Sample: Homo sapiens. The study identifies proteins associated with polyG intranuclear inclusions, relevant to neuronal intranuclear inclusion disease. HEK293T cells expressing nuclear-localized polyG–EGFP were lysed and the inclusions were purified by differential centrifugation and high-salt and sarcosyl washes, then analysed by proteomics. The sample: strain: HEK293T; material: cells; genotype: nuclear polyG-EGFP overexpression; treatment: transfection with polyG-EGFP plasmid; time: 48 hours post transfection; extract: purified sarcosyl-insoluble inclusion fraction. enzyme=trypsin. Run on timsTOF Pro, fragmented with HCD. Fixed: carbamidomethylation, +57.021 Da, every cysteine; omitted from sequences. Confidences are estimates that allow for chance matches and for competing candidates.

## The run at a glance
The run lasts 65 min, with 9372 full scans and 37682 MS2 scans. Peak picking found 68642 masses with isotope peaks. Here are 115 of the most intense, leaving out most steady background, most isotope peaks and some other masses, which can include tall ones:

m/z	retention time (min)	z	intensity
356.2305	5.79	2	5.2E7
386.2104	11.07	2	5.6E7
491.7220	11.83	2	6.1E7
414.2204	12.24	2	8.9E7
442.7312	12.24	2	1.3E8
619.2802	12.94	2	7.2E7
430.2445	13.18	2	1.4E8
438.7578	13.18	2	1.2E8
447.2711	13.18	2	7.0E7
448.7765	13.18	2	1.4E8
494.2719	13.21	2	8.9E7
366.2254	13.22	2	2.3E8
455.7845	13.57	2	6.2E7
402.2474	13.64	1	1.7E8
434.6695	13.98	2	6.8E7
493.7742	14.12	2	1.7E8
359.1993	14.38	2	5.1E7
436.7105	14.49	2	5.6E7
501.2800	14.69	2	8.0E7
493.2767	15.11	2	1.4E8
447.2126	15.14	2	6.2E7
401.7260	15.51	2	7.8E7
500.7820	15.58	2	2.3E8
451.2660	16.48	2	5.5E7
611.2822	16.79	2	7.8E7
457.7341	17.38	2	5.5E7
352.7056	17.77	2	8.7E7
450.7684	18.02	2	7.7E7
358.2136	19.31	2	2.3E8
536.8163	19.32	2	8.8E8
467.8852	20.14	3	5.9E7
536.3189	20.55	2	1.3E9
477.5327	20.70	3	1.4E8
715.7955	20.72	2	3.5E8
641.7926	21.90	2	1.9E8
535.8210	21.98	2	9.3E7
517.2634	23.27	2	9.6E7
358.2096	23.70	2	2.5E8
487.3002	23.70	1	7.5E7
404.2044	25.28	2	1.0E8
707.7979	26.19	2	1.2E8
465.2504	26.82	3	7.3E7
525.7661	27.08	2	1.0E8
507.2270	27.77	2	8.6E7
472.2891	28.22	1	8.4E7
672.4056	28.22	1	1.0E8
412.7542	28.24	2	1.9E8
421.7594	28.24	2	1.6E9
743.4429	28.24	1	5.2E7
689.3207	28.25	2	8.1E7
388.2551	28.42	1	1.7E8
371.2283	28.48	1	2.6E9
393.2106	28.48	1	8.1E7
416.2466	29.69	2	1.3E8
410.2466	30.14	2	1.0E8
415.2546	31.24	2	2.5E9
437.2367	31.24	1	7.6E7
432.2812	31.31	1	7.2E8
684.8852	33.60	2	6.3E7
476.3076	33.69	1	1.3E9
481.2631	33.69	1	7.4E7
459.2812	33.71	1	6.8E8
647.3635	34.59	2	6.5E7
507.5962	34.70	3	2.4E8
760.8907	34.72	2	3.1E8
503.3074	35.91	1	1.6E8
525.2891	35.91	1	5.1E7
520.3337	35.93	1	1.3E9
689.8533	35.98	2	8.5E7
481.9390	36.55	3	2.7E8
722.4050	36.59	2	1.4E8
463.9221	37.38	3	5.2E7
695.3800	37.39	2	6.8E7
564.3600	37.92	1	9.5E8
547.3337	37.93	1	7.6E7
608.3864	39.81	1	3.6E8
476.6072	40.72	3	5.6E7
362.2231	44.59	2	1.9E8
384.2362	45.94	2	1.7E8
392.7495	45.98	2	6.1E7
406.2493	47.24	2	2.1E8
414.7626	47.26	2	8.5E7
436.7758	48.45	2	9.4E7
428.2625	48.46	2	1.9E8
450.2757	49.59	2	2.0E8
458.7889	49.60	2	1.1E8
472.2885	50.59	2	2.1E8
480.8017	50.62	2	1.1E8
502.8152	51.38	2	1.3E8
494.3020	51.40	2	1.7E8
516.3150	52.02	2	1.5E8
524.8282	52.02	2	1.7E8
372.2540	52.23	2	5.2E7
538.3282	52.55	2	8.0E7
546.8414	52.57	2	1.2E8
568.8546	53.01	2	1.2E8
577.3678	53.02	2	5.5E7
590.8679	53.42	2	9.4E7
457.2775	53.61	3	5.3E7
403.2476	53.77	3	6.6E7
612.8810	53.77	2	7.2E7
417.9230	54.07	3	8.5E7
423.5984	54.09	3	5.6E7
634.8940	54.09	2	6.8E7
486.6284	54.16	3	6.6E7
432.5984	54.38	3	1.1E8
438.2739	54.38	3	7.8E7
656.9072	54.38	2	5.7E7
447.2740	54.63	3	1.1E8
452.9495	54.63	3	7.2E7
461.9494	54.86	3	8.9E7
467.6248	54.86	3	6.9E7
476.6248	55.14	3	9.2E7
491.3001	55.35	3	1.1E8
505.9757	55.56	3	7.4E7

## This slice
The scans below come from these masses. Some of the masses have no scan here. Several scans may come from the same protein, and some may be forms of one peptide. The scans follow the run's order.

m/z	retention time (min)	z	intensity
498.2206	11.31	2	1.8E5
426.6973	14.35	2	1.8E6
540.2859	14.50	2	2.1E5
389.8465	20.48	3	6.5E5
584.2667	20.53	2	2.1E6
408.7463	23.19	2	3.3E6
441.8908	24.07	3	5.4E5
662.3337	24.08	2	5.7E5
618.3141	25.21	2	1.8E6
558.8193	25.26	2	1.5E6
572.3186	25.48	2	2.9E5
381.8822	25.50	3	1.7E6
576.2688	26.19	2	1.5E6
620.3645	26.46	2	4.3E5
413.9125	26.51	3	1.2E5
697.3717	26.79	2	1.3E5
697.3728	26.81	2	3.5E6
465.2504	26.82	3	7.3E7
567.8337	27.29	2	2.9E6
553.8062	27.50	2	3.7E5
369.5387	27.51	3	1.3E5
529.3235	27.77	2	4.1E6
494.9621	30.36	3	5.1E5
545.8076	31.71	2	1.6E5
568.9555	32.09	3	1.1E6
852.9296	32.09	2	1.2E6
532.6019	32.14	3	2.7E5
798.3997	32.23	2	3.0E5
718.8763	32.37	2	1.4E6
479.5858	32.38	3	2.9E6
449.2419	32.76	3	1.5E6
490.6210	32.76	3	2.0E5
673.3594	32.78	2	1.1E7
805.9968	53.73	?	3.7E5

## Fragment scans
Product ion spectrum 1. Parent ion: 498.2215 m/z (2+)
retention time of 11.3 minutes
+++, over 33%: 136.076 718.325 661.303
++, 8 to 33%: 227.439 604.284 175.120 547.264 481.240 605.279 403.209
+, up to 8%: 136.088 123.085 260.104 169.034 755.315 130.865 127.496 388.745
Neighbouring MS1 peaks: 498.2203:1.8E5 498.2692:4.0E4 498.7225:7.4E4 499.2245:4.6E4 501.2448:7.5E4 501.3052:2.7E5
Assignment: GGYGGGGSGGGGR
How sure: very strong, 99%
Could also be: none found
From: RNA-binding protein FUS (FUS, P35637)
Marked peaks:
m/z 175.120: y1+
m/z 403.209: y5+
m/z 547.264: y7+
m/z 604.284: y8+
m/z 661.303: y9+
m/z 718.325: y10+
m/z 260.104: b3-H2O+
m/z 136.076: imm(Y)

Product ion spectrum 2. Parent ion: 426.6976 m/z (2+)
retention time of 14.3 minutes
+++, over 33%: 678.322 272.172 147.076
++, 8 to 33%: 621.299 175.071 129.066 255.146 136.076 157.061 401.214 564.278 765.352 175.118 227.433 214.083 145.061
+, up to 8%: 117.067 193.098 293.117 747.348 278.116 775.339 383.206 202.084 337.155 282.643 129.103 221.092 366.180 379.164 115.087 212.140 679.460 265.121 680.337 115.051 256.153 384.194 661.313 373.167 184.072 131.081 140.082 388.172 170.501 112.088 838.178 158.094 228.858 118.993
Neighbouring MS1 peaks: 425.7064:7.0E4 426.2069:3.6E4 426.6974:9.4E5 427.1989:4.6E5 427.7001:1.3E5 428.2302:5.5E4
Assignment: SSGGYEPR
How sure: very strong, 99%
Could also be: none found
From: RNA-binding protein FUS (FUS, P35637)
Marked peaks:
m/z 175.118: y1+
m/z 272.172: y2+
m/z 401.214: y3+
m/z 564.278: y4+
m/z 282.643: y4++
m/z 621.299: y5+
m/z 678.322: y6+
m/z 765.352: y7+
m/z 175.071: b2+
m/z 158.094: y1-NH3+
m/z 255.146: y2-NH3+
m/z 383.206: y3-H2O+
m/z 747.348: y7-H2O+
m/z 157.061: b2-H2O+
m/z 214.083: b3-H2O+
m/z 147.076: a2+
m/z 115.051: int GG
m/z 117.067: int SG-CO
m/z 145.061: int SG
m/z 184.072: int SGG-H2O
m/z 193.098: int GY-CO
m/z 202.084: int SGG
m/z 221.092: int GY
m/z 278.116: int GGY
m/z 112.088: imm(R-NH3)
m/z 136.076: imm(Y)

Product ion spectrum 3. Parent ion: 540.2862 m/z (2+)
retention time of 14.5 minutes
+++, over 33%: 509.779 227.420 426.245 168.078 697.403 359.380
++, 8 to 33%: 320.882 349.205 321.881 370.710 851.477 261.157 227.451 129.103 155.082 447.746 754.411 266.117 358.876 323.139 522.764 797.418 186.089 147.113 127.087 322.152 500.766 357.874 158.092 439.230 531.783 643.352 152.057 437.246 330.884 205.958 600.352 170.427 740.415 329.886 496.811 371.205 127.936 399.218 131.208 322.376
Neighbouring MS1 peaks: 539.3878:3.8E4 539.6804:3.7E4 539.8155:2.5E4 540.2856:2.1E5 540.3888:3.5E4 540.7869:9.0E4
Assignment: QGPGPGGPK[Carbamyl]GGK
How sure: moderate, 80%
Could also be: none found
From: Splicing factor, proline- and glutamine-rich (SFPQ, P23246), if the peptide is right
Marked peaks:
m/z 147.113: y1+
m/z 261.157: y3+
m/z 643.352: y7+
m/z 740.415: y8+
m/z 370.710: y8++
m/z 797.418: y9+
m/z 399.218: y9++
m/z 447.746: y10++
m/z 186.089: b2+
m/z 129.103: y1-H2O+
m/z 439.230: y10-NH3++
m/z 168.078: b2-H2O+
m/z 266.117: b3-NH3+
m/z 322.152: b4-H2O+
m/z 323.139: b4-NH3+
m/z 158.092: a2+

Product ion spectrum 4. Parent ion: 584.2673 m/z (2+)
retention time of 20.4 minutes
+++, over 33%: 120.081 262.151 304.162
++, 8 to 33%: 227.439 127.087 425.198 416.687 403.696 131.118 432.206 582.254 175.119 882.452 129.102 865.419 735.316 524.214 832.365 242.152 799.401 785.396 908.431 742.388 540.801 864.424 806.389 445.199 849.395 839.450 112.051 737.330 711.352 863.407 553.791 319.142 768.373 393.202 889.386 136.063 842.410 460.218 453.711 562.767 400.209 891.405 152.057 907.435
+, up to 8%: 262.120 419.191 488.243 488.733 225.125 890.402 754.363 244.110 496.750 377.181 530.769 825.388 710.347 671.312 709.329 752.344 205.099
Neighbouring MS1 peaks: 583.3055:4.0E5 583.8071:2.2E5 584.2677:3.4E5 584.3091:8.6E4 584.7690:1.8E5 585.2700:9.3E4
Assignment: GGFGPGK[Carbamyl]M[Oxidation]DSR
How sure: strong, 85%
Could also be: none found
From: RNA-binding protein FUS (FUS, P35637)
Marked peaks:
m/z 175.119: y1+
m/z 262.151: y2+
m/z 377.181: y3+
m/z 524.214: y4+
m/z 752.344: y6+
m/z 849.395: y7+
m/z 425.198: y7++
m/z 453.711: y8++
m/z 262.120: b3+
m/z 319.142: b4+
m/z 460.218: y4-CH4SO+
m/z 735.316: y6-NH3+
m/z 785.396: y7-CH4SO+
m/z 832.365: y7-NH3+
m/z 393.202: y7-CH4SO++
m/z 416.687: y7-NH3++
m/z 842.410: y8-CH4SO+
m/z 889.386: y8-NH3+
m/z 445.199: y8-NH3++
m/z 244.110: b3-H2O+
m/z 120.081: imm(F)

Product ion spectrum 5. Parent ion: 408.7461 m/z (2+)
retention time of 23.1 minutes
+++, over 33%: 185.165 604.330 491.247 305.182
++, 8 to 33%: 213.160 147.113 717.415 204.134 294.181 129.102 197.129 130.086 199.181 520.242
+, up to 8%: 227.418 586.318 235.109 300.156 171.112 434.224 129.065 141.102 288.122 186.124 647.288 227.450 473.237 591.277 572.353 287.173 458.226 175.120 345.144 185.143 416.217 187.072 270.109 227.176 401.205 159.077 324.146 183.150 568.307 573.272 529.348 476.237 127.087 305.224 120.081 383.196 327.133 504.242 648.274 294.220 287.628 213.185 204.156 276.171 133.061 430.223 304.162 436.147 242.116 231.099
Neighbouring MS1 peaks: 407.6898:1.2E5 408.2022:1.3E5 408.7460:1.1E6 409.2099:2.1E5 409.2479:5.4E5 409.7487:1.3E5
Assignment: VLLGETGK
How sure: very strong, 99%
Could also be: none found
From: Small ribosomal subunit protein uS17 (RPS11, P62280)
Marked peaks:
m/z 147.113: y1+
m/z 204.134: y2+
m/z 305.182: y3+
m/z 434.224: y4+
m/z 491.247: y5+
m/z 604.330: y6+
m/z 717.415: y7+
m/z 213.160: b2+
m/z 129.102: y1-H2O+
m/z 130.086: y1-NH3+
m/z 186.124: y2-H2O+
m/z 287.173: y3-H2O+
m/z 416.217: y4-H2O+
m/z 473.237: y5-H2O+
m/z 586.318: y6-H2O+
m/z 185.165: a2+
m/z 159.077: int TG
m/z 171.112: int LG
m/z 187.072: int GE
m/z 199.181: int LL-CO
m/z 227.176: int LL
m/z 231.099: int ET
m/z 270.109: int GET-H2O
m/z 288.122: int GET
m/z 300.156: int LGE
m/z 345.144: int GETG
m/z 401.205: int LGET

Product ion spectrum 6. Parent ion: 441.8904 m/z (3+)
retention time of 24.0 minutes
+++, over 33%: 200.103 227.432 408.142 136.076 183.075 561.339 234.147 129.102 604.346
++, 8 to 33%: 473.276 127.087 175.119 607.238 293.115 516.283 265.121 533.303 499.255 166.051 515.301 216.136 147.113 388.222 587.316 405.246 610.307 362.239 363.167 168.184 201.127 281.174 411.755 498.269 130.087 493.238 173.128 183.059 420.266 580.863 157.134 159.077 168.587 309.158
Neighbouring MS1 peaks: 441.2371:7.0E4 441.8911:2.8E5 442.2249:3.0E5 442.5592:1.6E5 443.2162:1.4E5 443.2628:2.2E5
Assignment: AQYEDIAQK[Carbamyl]SK
How sure: strong, 90%
Could also be: none found
From: Keratin, type II cytoskeletal 1 (KRT1, P04264) (or a close relative), a common contaminant
Marked peaks:
m/z 147.113: y1+
m/z 234.147: y2+
m/z 405.246: y3+
m/z 533.303: y4+
m/z 604.346: y5+
m/z 200.103: b2+
m/z 363.167: b3+
m/z 607.238: b5+
m/z 129.102: y1-H2O+
m/z 130.087: y1-NH3+
m/z 216.136: y2-H2O+
m/z 388.222: y3-NH3+
m/z 516.283: y4-NH3+
m/z 587.316: y5-NH3+
m/z 183.075: b2-NH3+
m/z 265.121: int YE-CO
m/z 293.115: int YE
m/z 408.142: int YED
m/z 136.076: imm(Y)

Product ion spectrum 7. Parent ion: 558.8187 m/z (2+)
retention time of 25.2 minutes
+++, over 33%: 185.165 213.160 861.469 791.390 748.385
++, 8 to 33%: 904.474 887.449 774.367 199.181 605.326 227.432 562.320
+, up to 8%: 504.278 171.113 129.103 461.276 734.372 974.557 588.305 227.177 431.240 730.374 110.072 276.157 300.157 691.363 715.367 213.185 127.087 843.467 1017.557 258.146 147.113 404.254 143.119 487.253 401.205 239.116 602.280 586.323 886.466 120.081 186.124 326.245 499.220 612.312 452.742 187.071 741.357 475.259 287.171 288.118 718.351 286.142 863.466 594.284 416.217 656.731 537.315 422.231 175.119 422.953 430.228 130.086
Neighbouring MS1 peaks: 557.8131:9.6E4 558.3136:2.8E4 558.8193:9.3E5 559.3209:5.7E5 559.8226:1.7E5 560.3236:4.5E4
Against scan 5, this peptide measures about 300.15 Da heavier. Recurring here: scan 5's b2+ and y1+. Shifted by that mass: that scan's y2+ to 504.278 (y4+ here), y3+ to 605.326 (y5+ here), y4+ to 734.372 (y6+ here), y5+ to 791.390 (y7+ here), y6+ to 904.474 (y8+ here).
Assignment: VLLGETGK[Carbamyl]EK
How sure: strong, 85%
Could also be: none found
From: Small ribosomal subunit protein uS17 (RPS11, P62280)
Marked peaks:
m/z 147.113: y1+
m/z 276.157: y2+
m/z 504.278: y4+
m/z 605.326: y5+
m/z 734.372: y6+
m/z 791.390: y7+
m/z 904.474: y8+
m/z 452.742: y8++
m/z 1017.557: y9+
m/z 213.160: b2+
m/z 326.245: b3+
m/z 129.103: y1-H2O+
m/z 130.086: y1-NH3+
m/z 258.146: y2-H2O+
m/z 430.228: y3-NH3+
m/z 487.253: y4-NH3+
m/z 588.305: y5-NH3+
m/z 774.367: y7-NH3+
m/z 886.466: y8-H2O+
m/z 887.449: y8-NH3+
m/z 185.165: a2+
m/z 143.119: int LG-CO
m/z 171.113: int LG
m/z 187.071: int GE
m/z 199.181: int LL-CO
m/z 227.177: int LL
m/z 288.118: int GET
m/z 300.157: int LGE
m/z 401.205: int LGET

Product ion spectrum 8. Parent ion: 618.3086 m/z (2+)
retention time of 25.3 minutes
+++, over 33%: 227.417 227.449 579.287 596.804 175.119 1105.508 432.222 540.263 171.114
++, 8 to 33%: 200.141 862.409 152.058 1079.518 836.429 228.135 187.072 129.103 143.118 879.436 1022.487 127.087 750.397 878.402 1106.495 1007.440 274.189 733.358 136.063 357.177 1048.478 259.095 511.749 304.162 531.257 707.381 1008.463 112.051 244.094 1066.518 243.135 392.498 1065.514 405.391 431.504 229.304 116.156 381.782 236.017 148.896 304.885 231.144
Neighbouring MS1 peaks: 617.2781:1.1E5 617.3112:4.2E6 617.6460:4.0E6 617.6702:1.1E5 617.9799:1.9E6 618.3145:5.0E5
Assignment: LGGEEK[Carbamyl]FQER
How sure: moderate, 80%
Could also be: [Carbamyl]-LGGEEKFQER (very weak, 5%)
Same sequence; the site is what is uncertain.
From: HEAT repeat-containing protein 1 (HEATR1, Q9H583)
Marked peaks (top candidate):
m/z 175.119: y1+
m/z 304.162: y2+
m/z 432.222: y3+
m/z 579.287: y4+
m/z 750.397: y5+
m/z 879.436: y6+
m/z 1008.463: y7+
m/z 1065.514: y8+
m/z 171.114: b2+
m/z 228.135: b3+
m/z 357.177: b4+
m/z 531.257: b9++
m/z 733.358: y5-NH3+
m/z 862.409: y6-NH3+
m/z 1048.478: y8-NH3+
m/z 1105.508: y9-NH3+
m/z 143.118: a2+
m/z 200.141: a3+
m/z 187.072: int GE
m/z 244.094: int GGE
m/z 259.095: int EE
m/z 1066.518: y8+ M+1

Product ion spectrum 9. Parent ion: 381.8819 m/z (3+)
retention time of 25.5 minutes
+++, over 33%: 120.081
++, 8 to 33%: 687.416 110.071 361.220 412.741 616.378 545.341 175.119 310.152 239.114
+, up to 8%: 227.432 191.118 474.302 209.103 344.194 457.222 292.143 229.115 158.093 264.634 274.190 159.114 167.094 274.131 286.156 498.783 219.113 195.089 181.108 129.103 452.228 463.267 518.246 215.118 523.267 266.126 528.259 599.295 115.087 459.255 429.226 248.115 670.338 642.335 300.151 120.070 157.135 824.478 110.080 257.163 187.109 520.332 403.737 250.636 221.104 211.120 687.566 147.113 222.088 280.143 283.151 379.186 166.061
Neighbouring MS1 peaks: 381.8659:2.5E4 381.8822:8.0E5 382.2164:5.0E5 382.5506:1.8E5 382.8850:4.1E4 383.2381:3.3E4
Assignment: FATHAAALSVR
How sure: very strong, 99%
Could also be: none found
From: Splicing factor, proline- and glutamine-rich (SFPQ, P23246)
Marked peaks:
m/z 175.119: y1+
m/z 274.190: y2+
m/z 361.220: y3+
m/z 474.302: y4+
m/z 545.341: y5+
m/z 616.378: y6+
m/z 687.416: y7+
m/z 824.478: y8+
m/z 412.741: y8++
m/z 463.267: y9++
m/z 498.783: y10++
m/z 219.113: b2+
m/z 457.222: b4+
m/z 229.115: b4++
m/z 528.259: b5+
m/z 264.634: b5++
m/z 599.295: b6+
m/z 300.151: b6++
m/z 670.338: b7+
m/z 158.093: y1-NH3+
m/z 257.163: y2-NH3+
m/z 344.194: y3-NH3+
m/z 403.737: y8-H2O++
m/z 191.118: a2+
m/z 429.226: a4+
m/z 642.335: a7+
m/z 159.114: int SV-CO
m/z 181.108: int HA-CO
m/z 187.109: int SV
m/z 209.103: int HA
m/z 211.120: int TH-CO
m/z 221.104: int TH-H2O
m/z 239.114: int TH
m/z 280.143: int HAA
m/z 292.143: int ATH-H2O
m/z 310.152: int ATH
m/z 110.071: imm(H)
m/z 120.081: imm(F)

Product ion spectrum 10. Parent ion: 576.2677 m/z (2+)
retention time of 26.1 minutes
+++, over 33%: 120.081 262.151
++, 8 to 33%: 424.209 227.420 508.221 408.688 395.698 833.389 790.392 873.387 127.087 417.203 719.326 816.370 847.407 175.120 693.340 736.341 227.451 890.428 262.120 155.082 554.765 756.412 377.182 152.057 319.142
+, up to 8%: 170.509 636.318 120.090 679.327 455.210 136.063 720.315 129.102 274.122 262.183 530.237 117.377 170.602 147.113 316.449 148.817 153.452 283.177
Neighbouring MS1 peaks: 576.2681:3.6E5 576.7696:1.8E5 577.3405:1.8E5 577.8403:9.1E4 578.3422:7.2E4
Against scan 4, the neutral mass is about 16.00 Da lighter. The peaks in common include scan 4's b3+, b4+, y1+, y2+ and y3+. Shifted by that mass, divided by the ion's charge: that scan's y4+ to 508.221, y6+ to 736.341, y7+ to 833.389, y7++ to 417.203.
Assignment: GGFGPGK[Carbamyl]MDSR
How sure: moderate, 80%
Could also be: [Carbamyl]-GGFGPGKMDSR (very weak, 5%)
Same sequence; the site is what is uncertain.
From: RNA-binding protein FUS (FUS, P35637)
Marked peaks (top candidate):
m/z 175.120: y1+
m/z 262.151: y2+
m/z 377.182: y3+
m/z 508.221: y4+
m/z 679.327: y5+
m/z 736.341: y6+
m/z 833.389: y7+
m/z 417.203: y7++
m/z 890.428: y8+
m/z 262.120: b3+
m/z 319.142: b4+
m/z 719.326: y6-NH3+
m/z 816.370: y7-NH3+
m/z 408.688: y7-NH3++
m/z 873.387: y8-NH3+
m/z 455.210: b6-H2O+
m/z 127.087: int GP-CO
m/z 155.082: int GP
m/z 120.081: imm(F)

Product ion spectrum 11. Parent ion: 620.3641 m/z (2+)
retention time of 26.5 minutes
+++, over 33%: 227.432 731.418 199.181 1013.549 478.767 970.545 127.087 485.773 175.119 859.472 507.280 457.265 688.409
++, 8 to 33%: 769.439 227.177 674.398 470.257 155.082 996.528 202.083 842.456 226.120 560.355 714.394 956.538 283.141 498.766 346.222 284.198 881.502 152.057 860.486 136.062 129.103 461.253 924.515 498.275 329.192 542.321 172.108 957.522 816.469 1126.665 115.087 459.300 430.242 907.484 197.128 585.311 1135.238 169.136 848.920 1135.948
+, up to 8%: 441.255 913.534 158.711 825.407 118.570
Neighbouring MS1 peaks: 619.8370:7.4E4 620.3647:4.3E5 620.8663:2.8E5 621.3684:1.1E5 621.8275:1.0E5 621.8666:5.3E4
Assignment: ILGPQGNTIK[Carbamyl]R
How sure: strong, 90%
Could also be: none found
From: KH domain-containing, RNA-binding, signal transduction-associated protein 1 (KHDRBS1, Q07666)
Marked peaks:
m/z 175.119: y1+
m/z 346.222: y2+
m/z 459.300: y3+
m/z 560.355: y4+
m/z 674.398: y5+
m/z 731.418: y6+
m/z 859.472: y7+
m/z 430.242: y7++
m/z 956.538: y8+
m/z 478.767: y8++
m/z 1013.549: y9+
m/z 507.280: y9++
m/z 227.177: b2+
m/z 284.198: b3+
m/z 329.192: y2-NH3+
m/z 714.394: y6-NH3+
m/z 842.456: y7-NH3+
m/z 470.257: y8-NH3++
m/z 996.528: y9-NH3+
m/z 498.275: y9-H2O++
m/z 498.766: y9-NH3++
m/z 199.181: a2+
m/z 127.087: int GP-CO
m/z 155.082: int GP
m/z 226.120: int PQ
m/z 283.141: int GPQ

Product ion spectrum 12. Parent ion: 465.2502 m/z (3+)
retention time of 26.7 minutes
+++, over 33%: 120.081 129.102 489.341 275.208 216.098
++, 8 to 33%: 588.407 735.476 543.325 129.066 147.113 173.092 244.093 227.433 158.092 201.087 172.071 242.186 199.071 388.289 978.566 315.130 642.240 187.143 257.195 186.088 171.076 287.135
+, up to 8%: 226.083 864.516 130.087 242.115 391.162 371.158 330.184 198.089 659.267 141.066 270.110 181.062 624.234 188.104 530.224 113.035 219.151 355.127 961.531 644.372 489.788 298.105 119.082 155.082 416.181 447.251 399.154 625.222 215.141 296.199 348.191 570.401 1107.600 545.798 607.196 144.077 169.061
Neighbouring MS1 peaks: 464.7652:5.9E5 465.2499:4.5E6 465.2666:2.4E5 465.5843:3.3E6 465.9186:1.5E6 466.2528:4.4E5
Assignment: TNAENEFVTIKK
How sure: very strong, 99%
Could also be: none found
From: Keratin, type II cytoskeletal 1 (KRT1, P04264) (or a close relative), a common contaminant
Marked peaks:
m/z 147.113: y1+
m/z 275.208: y2+
m/z 388.289: y3+
m/z 489.341: y4+
m/z 588.407: y5+
m/z 735.476: y6+
m/z 864.516: y7+
m/z 978.566: y8+
m/z 489.788: y8++
m/z 1107.600: y9+
m/z 216.098: b2+
m/z 287.135: b3+
m/z 416.181: b4+
m/z 530.224: b5+
m/z 659.267: b6+
m/z 129.102: y1-H2O+
m/z 130.087: y1-NH3+
m/z 257.195: y2-H2O+
m/z 570.401: y5-H2O+
m/z 961.531: y8-NH3+
m/z 545.798: y9-NH3++
m/z 198.089: b2-H2O+
m/z 199.071: b2-NH3+
m/z 270.110: b3-NH3+
m/z 399.154: b4-NH3+
m/z 642.240: b6-NH3+
m/z 188.104: a2+
m/z 158.092: int NA-CO
m/z 173.092: int AE-CO
m/z 186.088: int NA
m/z 187.143: int TI-CO
m/z 201.087: int AE
m/z 215.141: int TI
m/z 226.083: int EN-H2O
m/z 242.186: int IK
m/z 244.093: int EN
m/z 315.130: int NAE
m/z 330.184: int FVT-H2O
m/z 348.191: int FVT
m/z 391.162: int NEF
m/z 120.081: imm(F)

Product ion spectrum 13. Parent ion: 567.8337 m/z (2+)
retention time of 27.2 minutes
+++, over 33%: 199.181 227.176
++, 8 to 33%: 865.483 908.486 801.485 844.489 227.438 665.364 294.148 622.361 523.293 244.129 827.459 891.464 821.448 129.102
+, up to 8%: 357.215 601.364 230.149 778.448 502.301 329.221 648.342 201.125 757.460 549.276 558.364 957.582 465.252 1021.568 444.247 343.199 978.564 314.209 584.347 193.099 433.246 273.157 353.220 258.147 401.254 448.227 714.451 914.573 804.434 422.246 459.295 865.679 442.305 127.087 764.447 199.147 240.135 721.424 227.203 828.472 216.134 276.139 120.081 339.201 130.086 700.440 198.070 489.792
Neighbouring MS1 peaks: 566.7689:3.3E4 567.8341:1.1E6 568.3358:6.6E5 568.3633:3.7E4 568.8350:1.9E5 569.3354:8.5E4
Assignment: unknown

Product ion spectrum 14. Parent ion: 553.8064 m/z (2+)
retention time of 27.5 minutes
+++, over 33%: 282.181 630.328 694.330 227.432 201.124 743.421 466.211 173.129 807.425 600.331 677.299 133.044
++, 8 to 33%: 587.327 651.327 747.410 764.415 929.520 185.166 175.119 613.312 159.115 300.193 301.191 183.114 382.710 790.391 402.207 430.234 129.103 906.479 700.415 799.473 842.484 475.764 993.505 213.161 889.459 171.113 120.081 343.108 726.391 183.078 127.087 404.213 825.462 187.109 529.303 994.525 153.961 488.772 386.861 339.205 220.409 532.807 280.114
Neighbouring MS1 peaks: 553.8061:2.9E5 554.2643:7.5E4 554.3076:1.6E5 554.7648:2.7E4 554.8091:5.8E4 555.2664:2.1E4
Assignment: ISVLGK[Carbamyl]GSM[Oxidation]R
How sure: strong, 90%
Could also be: none found
From: KH domain-containing, RNA-binding, signal transduction-associated protein 1 (KHDRBS1, Q07666)
Marked peaks:
m/z 175.119: y1+
m/z 466.211: y4+
m/z 694.330: y6+
m/z 807.425: y7+
m/z 404.213: y7++
m/z 906.479: y8+
m/z 993.505: y9+
m/z 201.124: b2+
m/z 300.193: b3+
m/z 677.299: y6-NH3+
m/z 743.421: y7-CH4SO+
m/z 790.391: y7-NH3+
m/z 842.484: y8-CH4SO+
m/z 889.459: y8-NH3+
m/z 929.520: y9-CH4SO+
m/z 183.114: b2-H2O+
m/z 282.181: b3-H2O+
m/z 173.129: a2+

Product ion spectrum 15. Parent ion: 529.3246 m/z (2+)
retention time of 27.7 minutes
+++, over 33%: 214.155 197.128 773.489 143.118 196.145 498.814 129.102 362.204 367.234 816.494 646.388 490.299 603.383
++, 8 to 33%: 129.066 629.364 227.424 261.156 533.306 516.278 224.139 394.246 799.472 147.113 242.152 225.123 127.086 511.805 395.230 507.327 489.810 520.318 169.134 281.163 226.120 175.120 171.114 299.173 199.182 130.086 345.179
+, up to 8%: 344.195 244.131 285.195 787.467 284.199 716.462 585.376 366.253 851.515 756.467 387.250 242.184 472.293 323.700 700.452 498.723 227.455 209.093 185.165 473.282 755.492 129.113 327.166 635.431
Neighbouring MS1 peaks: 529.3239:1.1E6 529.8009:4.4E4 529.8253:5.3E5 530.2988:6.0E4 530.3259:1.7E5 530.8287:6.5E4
Assignment: QIGIIK[Carbamyl]TNK
How sure: strong, 90%
Could also be: none found
From: RNA-binding protein FUS (FUS, P35637) (or a close relative)
Marked peaks:
m/z 147.113: y1+
m/z 261.156: y2+
m/z 362.204: y3+
m/z 533.306: y4+
m/z 646.388: y5+
m/z 323.700: y5++
m/z 816.494: y7+
m/z 242.152: b2+
m/z 299.173: b3+
m/z 129.102: y1-H2O+
m/z 130.086: y1-NH3+
m/z 244.131: y2-NH3+
m/z 344.195: y3-H2O+
m/z 345.179: y3-NH3+
m/z 516.278: y4-NH3+
m/z 629.364: y5-NH3+
m/z 799.472: y7-NH3+
m/z 224.139: b2-H2O+
m/z 225.123: b2-NH3+
m/z 281.163: b3-H2O+
m/z 394.246: b4-H2O+
m/z 395.230: b4-NH3+
m/z 507.327: b5-H2O+
m/z 214.155: a2+
m/z 520.318: parent-H2O++
m/z 143.118: int IG-CO
m/z 171.114: int IG
m/z 284.199: int IGI

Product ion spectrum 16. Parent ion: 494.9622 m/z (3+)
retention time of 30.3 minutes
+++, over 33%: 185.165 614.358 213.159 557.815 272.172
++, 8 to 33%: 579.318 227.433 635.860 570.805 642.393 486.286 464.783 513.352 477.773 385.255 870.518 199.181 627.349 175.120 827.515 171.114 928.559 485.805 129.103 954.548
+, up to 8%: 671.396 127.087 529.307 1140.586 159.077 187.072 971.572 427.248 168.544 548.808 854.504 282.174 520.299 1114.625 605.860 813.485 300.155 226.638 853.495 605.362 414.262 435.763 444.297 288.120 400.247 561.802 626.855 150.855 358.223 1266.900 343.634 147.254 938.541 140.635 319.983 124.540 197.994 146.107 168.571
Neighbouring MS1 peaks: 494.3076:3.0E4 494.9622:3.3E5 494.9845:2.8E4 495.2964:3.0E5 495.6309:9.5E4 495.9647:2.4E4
Against scan 7, this peptide measures about 366.24 Da heavier. The peaks in common include scan 7's b2+. Shifted by that mass, divided by the ion's charge: that scan's y1+ to 513.352 (y4+ here), y2+ to 642.393 (y5+ here), y4+ to 870.518 (y7+ here), y5+ to 971.572 (y8+ here), y8++ to 635.860 (y11++ here).
Assignment: VLLGETGK[Carbamyl]EKLPR
How sure: strong, 85%
Could also be: none found
From: Small ribosomal subunit protein uS17 (RPS11, P62280)
Marked peaks:
m/z 175.120: y1+
m/z 272.172: y2+
m/z 385.255: y3+
m/z 513.352: y4+
m/z 642.393: y5+
m/z 813.485: y6+
m/z 870.518: y7+
m/z 435.763: y7++
m/z 971.572: y8+
m/z 486.286: y8++
m/z 579.318: y10++
m/z 635.860: y11++
m/z 213.159: b2+
m/z 853.495: y7-NH3+
m/z 427.248: y7-NH3++
m/z 954.548: y8-NH3+
m/z 477.773: y8-NH3++
m/z 1140.586: y10-NH3+
m/z 570.805: y10-NH3++
m/z 626.855: y11-H2O++
m/z 627.349: y11-NH3++
m/z 185.165: a2+
m/z 159.077: int TG
m/z 171.114: int LG
m/z 187.072: int GE
m/z 288.120: int GET
m/z 300.155: int LGE

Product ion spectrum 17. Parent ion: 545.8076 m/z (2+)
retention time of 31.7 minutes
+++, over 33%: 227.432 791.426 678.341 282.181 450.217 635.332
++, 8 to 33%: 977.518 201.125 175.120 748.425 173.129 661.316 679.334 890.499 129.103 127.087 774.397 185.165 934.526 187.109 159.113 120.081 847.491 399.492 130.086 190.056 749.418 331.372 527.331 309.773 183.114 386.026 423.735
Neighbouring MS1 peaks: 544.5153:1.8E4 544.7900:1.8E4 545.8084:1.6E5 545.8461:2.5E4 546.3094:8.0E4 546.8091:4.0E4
Compared with scan 14, the neutral mass is about 16.00 Da lighter. Recurring here: that scan's b2+ and y1+. Shifted by that mass: scan 14's y4+ to 450.217, y6+ to 678.341, y7+ to 791.426, y8+ to 890.499, y9+ to 977.518.
Assignment: ISVLGK[Carbamyl]GSMR
How sure: strong, 90%
Could also be: none found
From: KH domain-containing, RNA-binding, signal transduction-associated protein 1 (KHDRBS1, Q07666)
Marked peaks:
m/z 175.120: y1+
m/z 450.217: y4+
m/z 678.341: y6+
m/z 791.426: y7+
m/z 890.499: y8+
m/z 977.518: y9+
m/z 201.125: b2+
m/z 661.316: y6-NH3+
m/z 774.397: y7-NH3+
m/z 183.114: b2-H2O+
m/z 282.181: b3-H2O+
m/z 173.129: a2+
m/z 159.113: int SV-CO
m/z 187.109: int SV

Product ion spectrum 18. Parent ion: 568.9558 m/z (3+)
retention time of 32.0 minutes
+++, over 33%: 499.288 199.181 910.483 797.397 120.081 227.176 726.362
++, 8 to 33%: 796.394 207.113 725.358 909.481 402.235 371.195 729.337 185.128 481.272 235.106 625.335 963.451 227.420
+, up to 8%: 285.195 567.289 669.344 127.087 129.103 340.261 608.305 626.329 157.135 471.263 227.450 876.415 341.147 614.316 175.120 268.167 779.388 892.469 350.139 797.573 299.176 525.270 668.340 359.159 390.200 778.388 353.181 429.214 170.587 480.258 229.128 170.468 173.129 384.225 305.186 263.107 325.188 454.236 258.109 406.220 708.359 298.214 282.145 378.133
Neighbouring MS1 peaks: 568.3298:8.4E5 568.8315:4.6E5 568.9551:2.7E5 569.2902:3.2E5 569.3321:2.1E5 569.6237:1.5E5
Assignment: LK[Carbamyl]GEATVSFDDPPSAK
How sure: strong, 90%
Could also be: none found
From: RNA-binding protein FUS (FUS, P35637)
Marked peaks:
m/z 305.186: y3+
m/z 402.235: y4+
m/z 499.288: y5+
m/z 614.316: y6+
m/z 729.337: y7+
m/z 876.415: y8+
m/z 963.451: y9+
m/z 796.394: y15++
m/z 285.195: b2+
m/z 471.263: b4+
m/z 129.103: y1-H2O+
m/z 384.225: y4-H2O+
m/z 481.272: y5-H2O+
m/z 268.167: b2-NH3+
m/z 325.188: b3-NH3+
m/z 454.236: b4-NH3+
m/z 525.270: b5-NH3+
m/z 625.335: b6-H2O+
m/z 626.329: b6-NH3+
m/z 406.220: b8-H2O++
m/z 480.258: b9-NH3++
m/z 258.109: int GEA
m/z 282.145: int PPS
m/z 350.139: int SFD
m/z 359.159: int GEAT
m/z 378.133: int FDD
m/z 429.214: int K[Carbamyl]GEA
m/z 120.081: imm(F)

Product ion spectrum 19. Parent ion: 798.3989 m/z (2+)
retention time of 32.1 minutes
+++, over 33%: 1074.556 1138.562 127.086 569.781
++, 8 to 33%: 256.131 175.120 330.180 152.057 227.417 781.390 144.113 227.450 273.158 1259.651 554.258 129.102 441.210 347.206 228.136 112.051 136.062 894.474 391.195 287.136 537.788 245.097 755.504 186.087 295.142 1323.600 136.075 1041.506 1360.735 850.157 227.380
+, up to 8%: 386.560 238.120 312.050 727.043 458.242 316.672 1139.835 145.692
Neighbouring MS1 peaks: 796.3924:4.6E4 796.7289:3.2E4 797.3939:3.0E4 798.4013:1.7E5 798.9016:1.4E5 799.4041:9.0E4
Assignment: K[Carbamyl]TGQPM[Oxidation]INLYTDR
How sure: strong, 90%
Could also be: none found
From: RNA-binding protein FUS (FUS, P35637)
Marked peaks:
m/z 175.120: y1+
m/z 391.195: y3+
m/z 554.258: y4+
m/z 781.390: y6+
m/z 894.474: y7+
m/z 1041.506: y8+
m/z 1138.562: y9+
m/z 569.781: y9++
m/z 273.158: b2+
m/z 330.180: b3+
m/z 458.242: b4+
m/z 537.788: y9-CH4SO++
m/z 1259.651: y11-CH4SO+
m/z 256.131: b2-NH3+
m/z 441.210: b4-NH3+
m/z 144.113: a1+
m/z 186.087: int GQ
m/z 228.136: int IN
m/z 245.097: int PM[Oxidation]
m/z 287.136: int TGQ
m/z 136.075: imm(Y)

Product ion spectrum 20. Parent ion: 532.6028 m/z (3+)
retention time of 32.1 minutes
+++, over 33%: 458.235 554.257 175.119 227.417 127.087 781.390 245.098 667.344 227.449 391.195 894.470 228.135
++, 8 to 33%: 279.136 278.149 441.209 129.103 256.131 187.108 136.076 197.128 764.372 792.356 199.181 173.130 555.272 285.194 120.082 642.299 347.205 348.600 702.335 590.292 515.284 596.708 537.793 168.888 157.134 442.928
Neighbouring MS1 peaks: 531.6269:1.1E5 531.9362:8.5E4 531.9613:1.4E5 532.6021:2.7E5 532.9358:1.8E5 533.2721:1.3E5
Assignment: [Carbamyl]-KTGQPM[Oxidation]INLYTDR
How sure: weak, 50%
Could also be: K[Carbamyl]TGQPM[Oxidation]INLYTDR (very weak, 35%)
Same sequence; the site is what is uncertain.
From: RNA-binding protein FUS (FUS, P35637)
Marked peaks (top candidate):
m/z 175.119: y1+
m/z 391.195: y3+
m/z 554.257: y4+
m/z 667.344: y5+
m/z 781.390: y6+
m/z 894.470: y7+
m/z 458.235: b4+
m/z 278.149: b5++
m/z 702.335: b6+
m/z 764.372: y6-NH3+
m/z 256.131: b2-NH3+
m/z 441.209: b4-NH3+
m/z 228.135: int IN
m/z 245.098: int PM[Oxidation]
m/z 136.076: imm(Y)

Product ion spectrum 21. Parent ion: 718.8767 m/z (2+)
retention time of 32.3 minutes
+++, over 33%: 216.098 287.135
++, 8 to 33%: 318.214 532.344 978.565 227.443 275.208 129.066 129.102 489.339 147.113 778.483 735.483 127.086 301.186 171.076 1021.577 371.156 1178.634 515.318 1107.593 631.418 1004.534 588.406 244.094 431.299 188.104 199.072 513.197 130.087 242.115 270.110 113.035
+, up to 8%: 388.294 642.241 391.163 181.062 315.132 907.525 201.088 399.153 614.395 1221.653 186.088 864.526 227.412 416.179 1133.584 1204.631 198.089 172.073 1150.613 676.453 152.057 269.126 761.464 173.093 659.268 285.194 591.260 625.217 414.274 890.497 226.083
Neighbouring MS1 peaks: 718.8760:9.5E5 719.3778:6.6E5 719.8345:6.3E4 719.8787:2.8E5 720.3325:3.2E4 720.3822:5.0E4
Compared with scan 12, this peptide measures about 43.01 Da heavier. Shared peaks include scan 12's b2+, b3+, b4+, b6+ and y1+. Moved by the same mass: that scan's y2+ to 318.214, y3+ to 431.299, y4+ to 532.344, y5+ to 631.418, y6+ to 778.483.
Assignment: TNAENEFVTIK[Carbamyl]K
How sure: strong, 85%
Could also be: none found
From: Keratin, type II cytoskeletal 1 (KRT1, P04264) (or a close relative), a common contaminant
Marked peaks:
m/z 147.113: y1+
m/z 318.214: y2+
m/z 431.299: y3+
m/z 532.344: y4+
m/z 631.418: y5+
m/z 778.483: y6+
m/z 907.525: y7+
m/z 1021.577: y8+
m/z 1150.613: y9+
m/z 1221.653: y10+
m/z 216.098: b2+
m/z 287.135: b3+
m/z 416.179: b4+
m/z 659.268: b6+
m/z 129.102: y1-H2O+
m/z 130.087: y1-NH3+
m/z 301.186: y2-NH3+
m/z 414.274: y3-NH3+
m/z 515.318: y4-NH3+
m/z 614.395: y5-NH3+
m/z 761.464: y6-NH3+
m/z 890.497: y7-NH3+
m/z 1004.534: y8-NH3+
m/z 1133.584: y9-NH3+
m/z 1204.631: y10-NH3+
m/z 198.089: b2-H2O+
m/z 199.072: b2-NH3+
m/z 269.126: b3-H2O+
m/z 270.110: b3-NH3+
m/z 399.153: b4-NH3+
m/z 513.197: b5-NH3+
m/z 642.241: b6-NH3+
m/z 188.104: a2+
m/z 173.093: int AE-CO
m/z 186.088: int NA
m/z 201.088: int AE
m/z 226.083: int EN-H2O
m/z 244.094: int EN
m/z 285.194: int IK[Carbamyl]
m/z 315.132: int NAE
m/z 391.163: int NEF

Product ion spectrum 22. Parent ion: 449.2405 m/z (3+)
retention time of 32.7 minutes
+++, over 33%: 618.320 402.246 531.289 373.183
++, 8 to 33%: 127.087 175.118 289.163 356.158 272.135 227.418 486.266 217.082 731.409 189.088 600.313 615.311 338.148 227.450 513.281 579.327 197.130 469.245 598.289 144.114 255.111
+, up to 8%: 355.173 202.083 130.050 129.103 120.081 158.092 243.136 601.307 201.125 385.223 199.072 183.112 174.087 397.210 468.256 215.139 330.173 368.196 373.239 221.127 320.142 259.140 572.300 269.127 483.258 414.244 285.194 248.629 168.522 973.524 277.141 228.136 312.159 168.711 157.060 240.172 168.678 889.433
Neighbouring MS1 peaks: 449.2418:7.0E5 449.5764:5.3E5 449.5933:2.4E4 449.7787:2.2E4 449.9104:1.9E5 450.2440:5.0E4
Assignment: NSK[Carbamyl]IEISELNR
How sure: strong, 90%
Could also be: none found
From: Keratin, type II cytoskeletal 1 (KRT1, P04264) (or a close relative), a common contaminant
Marked peaks:
m/z 175.118: y1+
m/z 289.163: y2+
m/z 402.246: y3+
m/z 531.289: y4+
m/z 618.320: y5+
m/z 731.409: y6+
m/z 973.524: y8+
m/z 202.083: b2+
m/z 373.183: b3+
m/z 486.266: b4+
m/z 615.311: b5+
m/z 158.092: y1-NH3+
m/z 272.135: y2-NH3+
m/z 385.223: y3-NH3+
m/z 513.281: y4-H2O+
m/z 600.313: y5-H2O+
m/z 355.173: b3-H2O+
m/z 356.158: b3-NH3+
m/z 468.256: b4-H2O+
m/z 469.245: b4-NH3+
m/z 598.289: b5-NH3+
m/z 174.087: a2+
m/z 183.112: int IS-H2O
m/z 189.088: int SE-CO
m/z 199.072: int SE-H2O
m/z 201.125: int IS
m/z 215.139: int IE-CO
m/z 217.082: int SE
m/z 228.136: int LN
m/z 243.136: int IE
m/z 259.140: int SK[Carbamyl]
m/z 285.194: int K[Carbamyl]I

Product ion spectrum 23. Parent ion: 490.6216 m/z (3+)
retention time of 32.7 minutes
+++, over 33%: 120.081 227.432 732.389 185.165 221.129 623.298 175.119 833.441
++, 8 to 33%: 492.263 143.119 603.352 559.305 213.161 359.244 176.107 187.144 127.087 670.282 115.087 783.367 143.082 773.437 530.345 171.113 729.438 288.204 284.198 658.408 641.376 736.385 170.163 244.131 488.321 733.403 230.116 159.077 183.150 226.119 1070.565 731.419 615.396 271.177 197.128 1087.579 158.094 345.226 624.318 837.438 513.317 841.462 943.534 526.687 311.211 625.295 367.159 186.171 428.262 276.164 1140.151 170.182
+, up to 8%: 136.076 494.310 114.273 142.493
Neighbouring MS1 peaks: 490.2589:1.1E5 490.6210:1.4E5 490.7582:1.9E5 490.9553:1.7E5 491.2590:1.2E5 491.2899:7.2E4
Assignment: IVAVTGAEAQK[Carbamyl]ALR
How sure: strong, 90%
Could also be: none found
From: Alanine--tRNA ligase, cytoplasmic (AARS1, P49588)
Marked peaks:
m/z 175.119: y1+
m/z 288.204: y2+
m/z 359.244: y3+
m/z 530.345: y4+
m/z 658.408: y5+
m/z 729.438: y6+
m/z 1087.579: y10+
m/z 213.161: b2+
m/z 284.198: b3+
m/z 158.094: y1-NH3+
m/z 271.177: y2-NH3+
m/z 513.317: y4-NH3+
m/z 641.376: y5-NH3+
m/z 841.462: y7-NH3+
m/z 1070.565: y10-NH3+
m/z 185.165: a2+
m/z 230.116: int TGA
m/z 186.171: a2+ M+1

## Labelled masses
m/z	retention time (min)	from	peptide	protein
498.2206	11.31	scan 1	GGYGGGGSGGGGR	FUS
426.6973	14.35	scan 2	SSGGYEPR	FUS
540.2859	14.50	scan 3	QGPGPGGPK[Carbamyl]GGK (uncertain)	SFPQ, if the peptide is right
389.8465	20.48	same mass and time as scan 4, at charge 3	GGFGPGK[Carbamyl]M[Oxidation]DSR	FUS
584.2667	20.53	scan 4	GGFGPGK[Carbamyl]M[Oxidation]DSR	FUS
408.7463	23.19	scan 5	VLLGETGK	RPS11
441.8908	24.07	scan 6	AQYEDIAQK[Carbamyl]SK	KRT1 (or a close relative), a contaminant
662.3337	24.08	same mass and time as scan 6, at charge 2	AQYEDIAQK[Carbamyl]SK	KRT1 (or a close relative), a contaminant
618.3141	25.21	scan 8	LGGEEK[Carbamyl]FQER (site uncertain)	HEATR1
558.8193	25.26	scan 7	VLLGETGK[Carbamyl]EK	RPS11
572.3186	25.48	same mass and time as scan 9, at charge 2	FATHAAALSVR	SFPQ
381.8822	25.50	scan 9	FATHAAALSVR	SFPQ
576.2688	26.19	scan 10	GGFGPGK[Carbamyl]MDSR (site uncertain)	FUS
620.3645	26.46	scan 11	ILGPQGNTIK[Carbamyl]R	KHDRBS1
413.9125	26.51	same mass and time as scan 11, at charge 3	ILGPQGNTIK[Carbamyl]R	KHDRBS1
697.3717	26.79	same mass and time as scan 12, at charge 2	TNAENEFVTIKK	KRT1 (or a close relative), a contaminant
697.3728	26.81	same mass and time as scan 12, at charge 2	TNAENEFVTIKK	KRT1 (or a close relative), a contaminant
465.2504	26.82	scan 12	TNAENEFVTIKK	KRT1 (or a close relative), a contaminant
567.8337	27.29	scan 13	unknown	-
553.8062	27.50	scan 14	ISVLGK[Carbamyl]GSM[Oxidation]R	KHDRBS1
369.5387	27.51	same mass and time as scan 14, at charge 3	ISVLGK[Carbamyl]GSM[Oxidation]R	KHDRBS1
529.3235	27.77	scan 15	QIGIIK[Carbamyl]TNK	FUS (or a close relative)
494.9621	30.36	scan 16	VLLGETGK[Carbamyl]EKLPR	RPS11
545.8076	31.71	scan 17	ISVLGK[Carbamyl]GSMR	KHDRBS1
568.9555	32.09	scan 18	LK[Carbamyl]GEATVSFDDPPSAK	FUS
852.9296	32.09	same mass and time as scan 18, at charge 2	LK[Carbamyl]GEATVSFDDPPSAK	FUS
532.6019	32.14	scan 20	[Carbamyl]-KTGQPM[Oxidation]INLYTDR (site uncertain)	FUS
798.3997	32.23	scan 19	K[Carbamyl]TGQPM[Oxidation]INLYTDR	FUS
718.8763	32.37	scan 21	TNAENEFVTIK[Carbamyl]K	KRT1 (or a close relative), a contaminant
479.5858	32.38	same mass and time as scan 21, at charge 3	TNAENEFVTIK[Carbamyl]K	KRT1 (or a close relative), a contaminant
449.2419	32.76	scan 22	NSK[Carbamyl]IEISELNR	KRT1 (or a close relative), a contaminant
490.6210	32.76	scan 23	IVAVTGAEAQK[Carbamyl]ALR	AARS1
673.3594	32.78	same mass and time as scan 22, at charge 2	NSK[Carbamyl]IEISELNR	KRT1 (or a close relative), a contaminant
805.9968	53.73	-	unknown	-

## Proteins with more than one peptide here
- Scans 1, 2, 4, 10, 15, 18, 19 and 20: 6 peptides of RNA-binding protein FUS (FUS, P35637). These scans cover residues 235-242, 307-328, 333-348, 395-407 and 504-514 of its 526 residues. 1 of the peptides could also come from a close relative.
- Scans 5, 7 and 16: 3 peptides of Small ribosomal subunit protein uS17 (RPS11, P62280). These scans cover residues 23-35 of its 158 residues.
- Scans 6, 12, 21 and 22: 3 peptides of Keratin, type II cytoskeletal 1 (KRT1, P04264), a common contaminant. These scans cover residues 278-289, 356-366 and 393-403 of its 644 residues.
- Scans 11, 14 and 17: 2 peptides of KH domain-containing, RNA-binding, signal transduction-associated protein 1 (KHDRBS1, Q07666). These scans cover residues 176-186 and 195-204 of its 443 residues.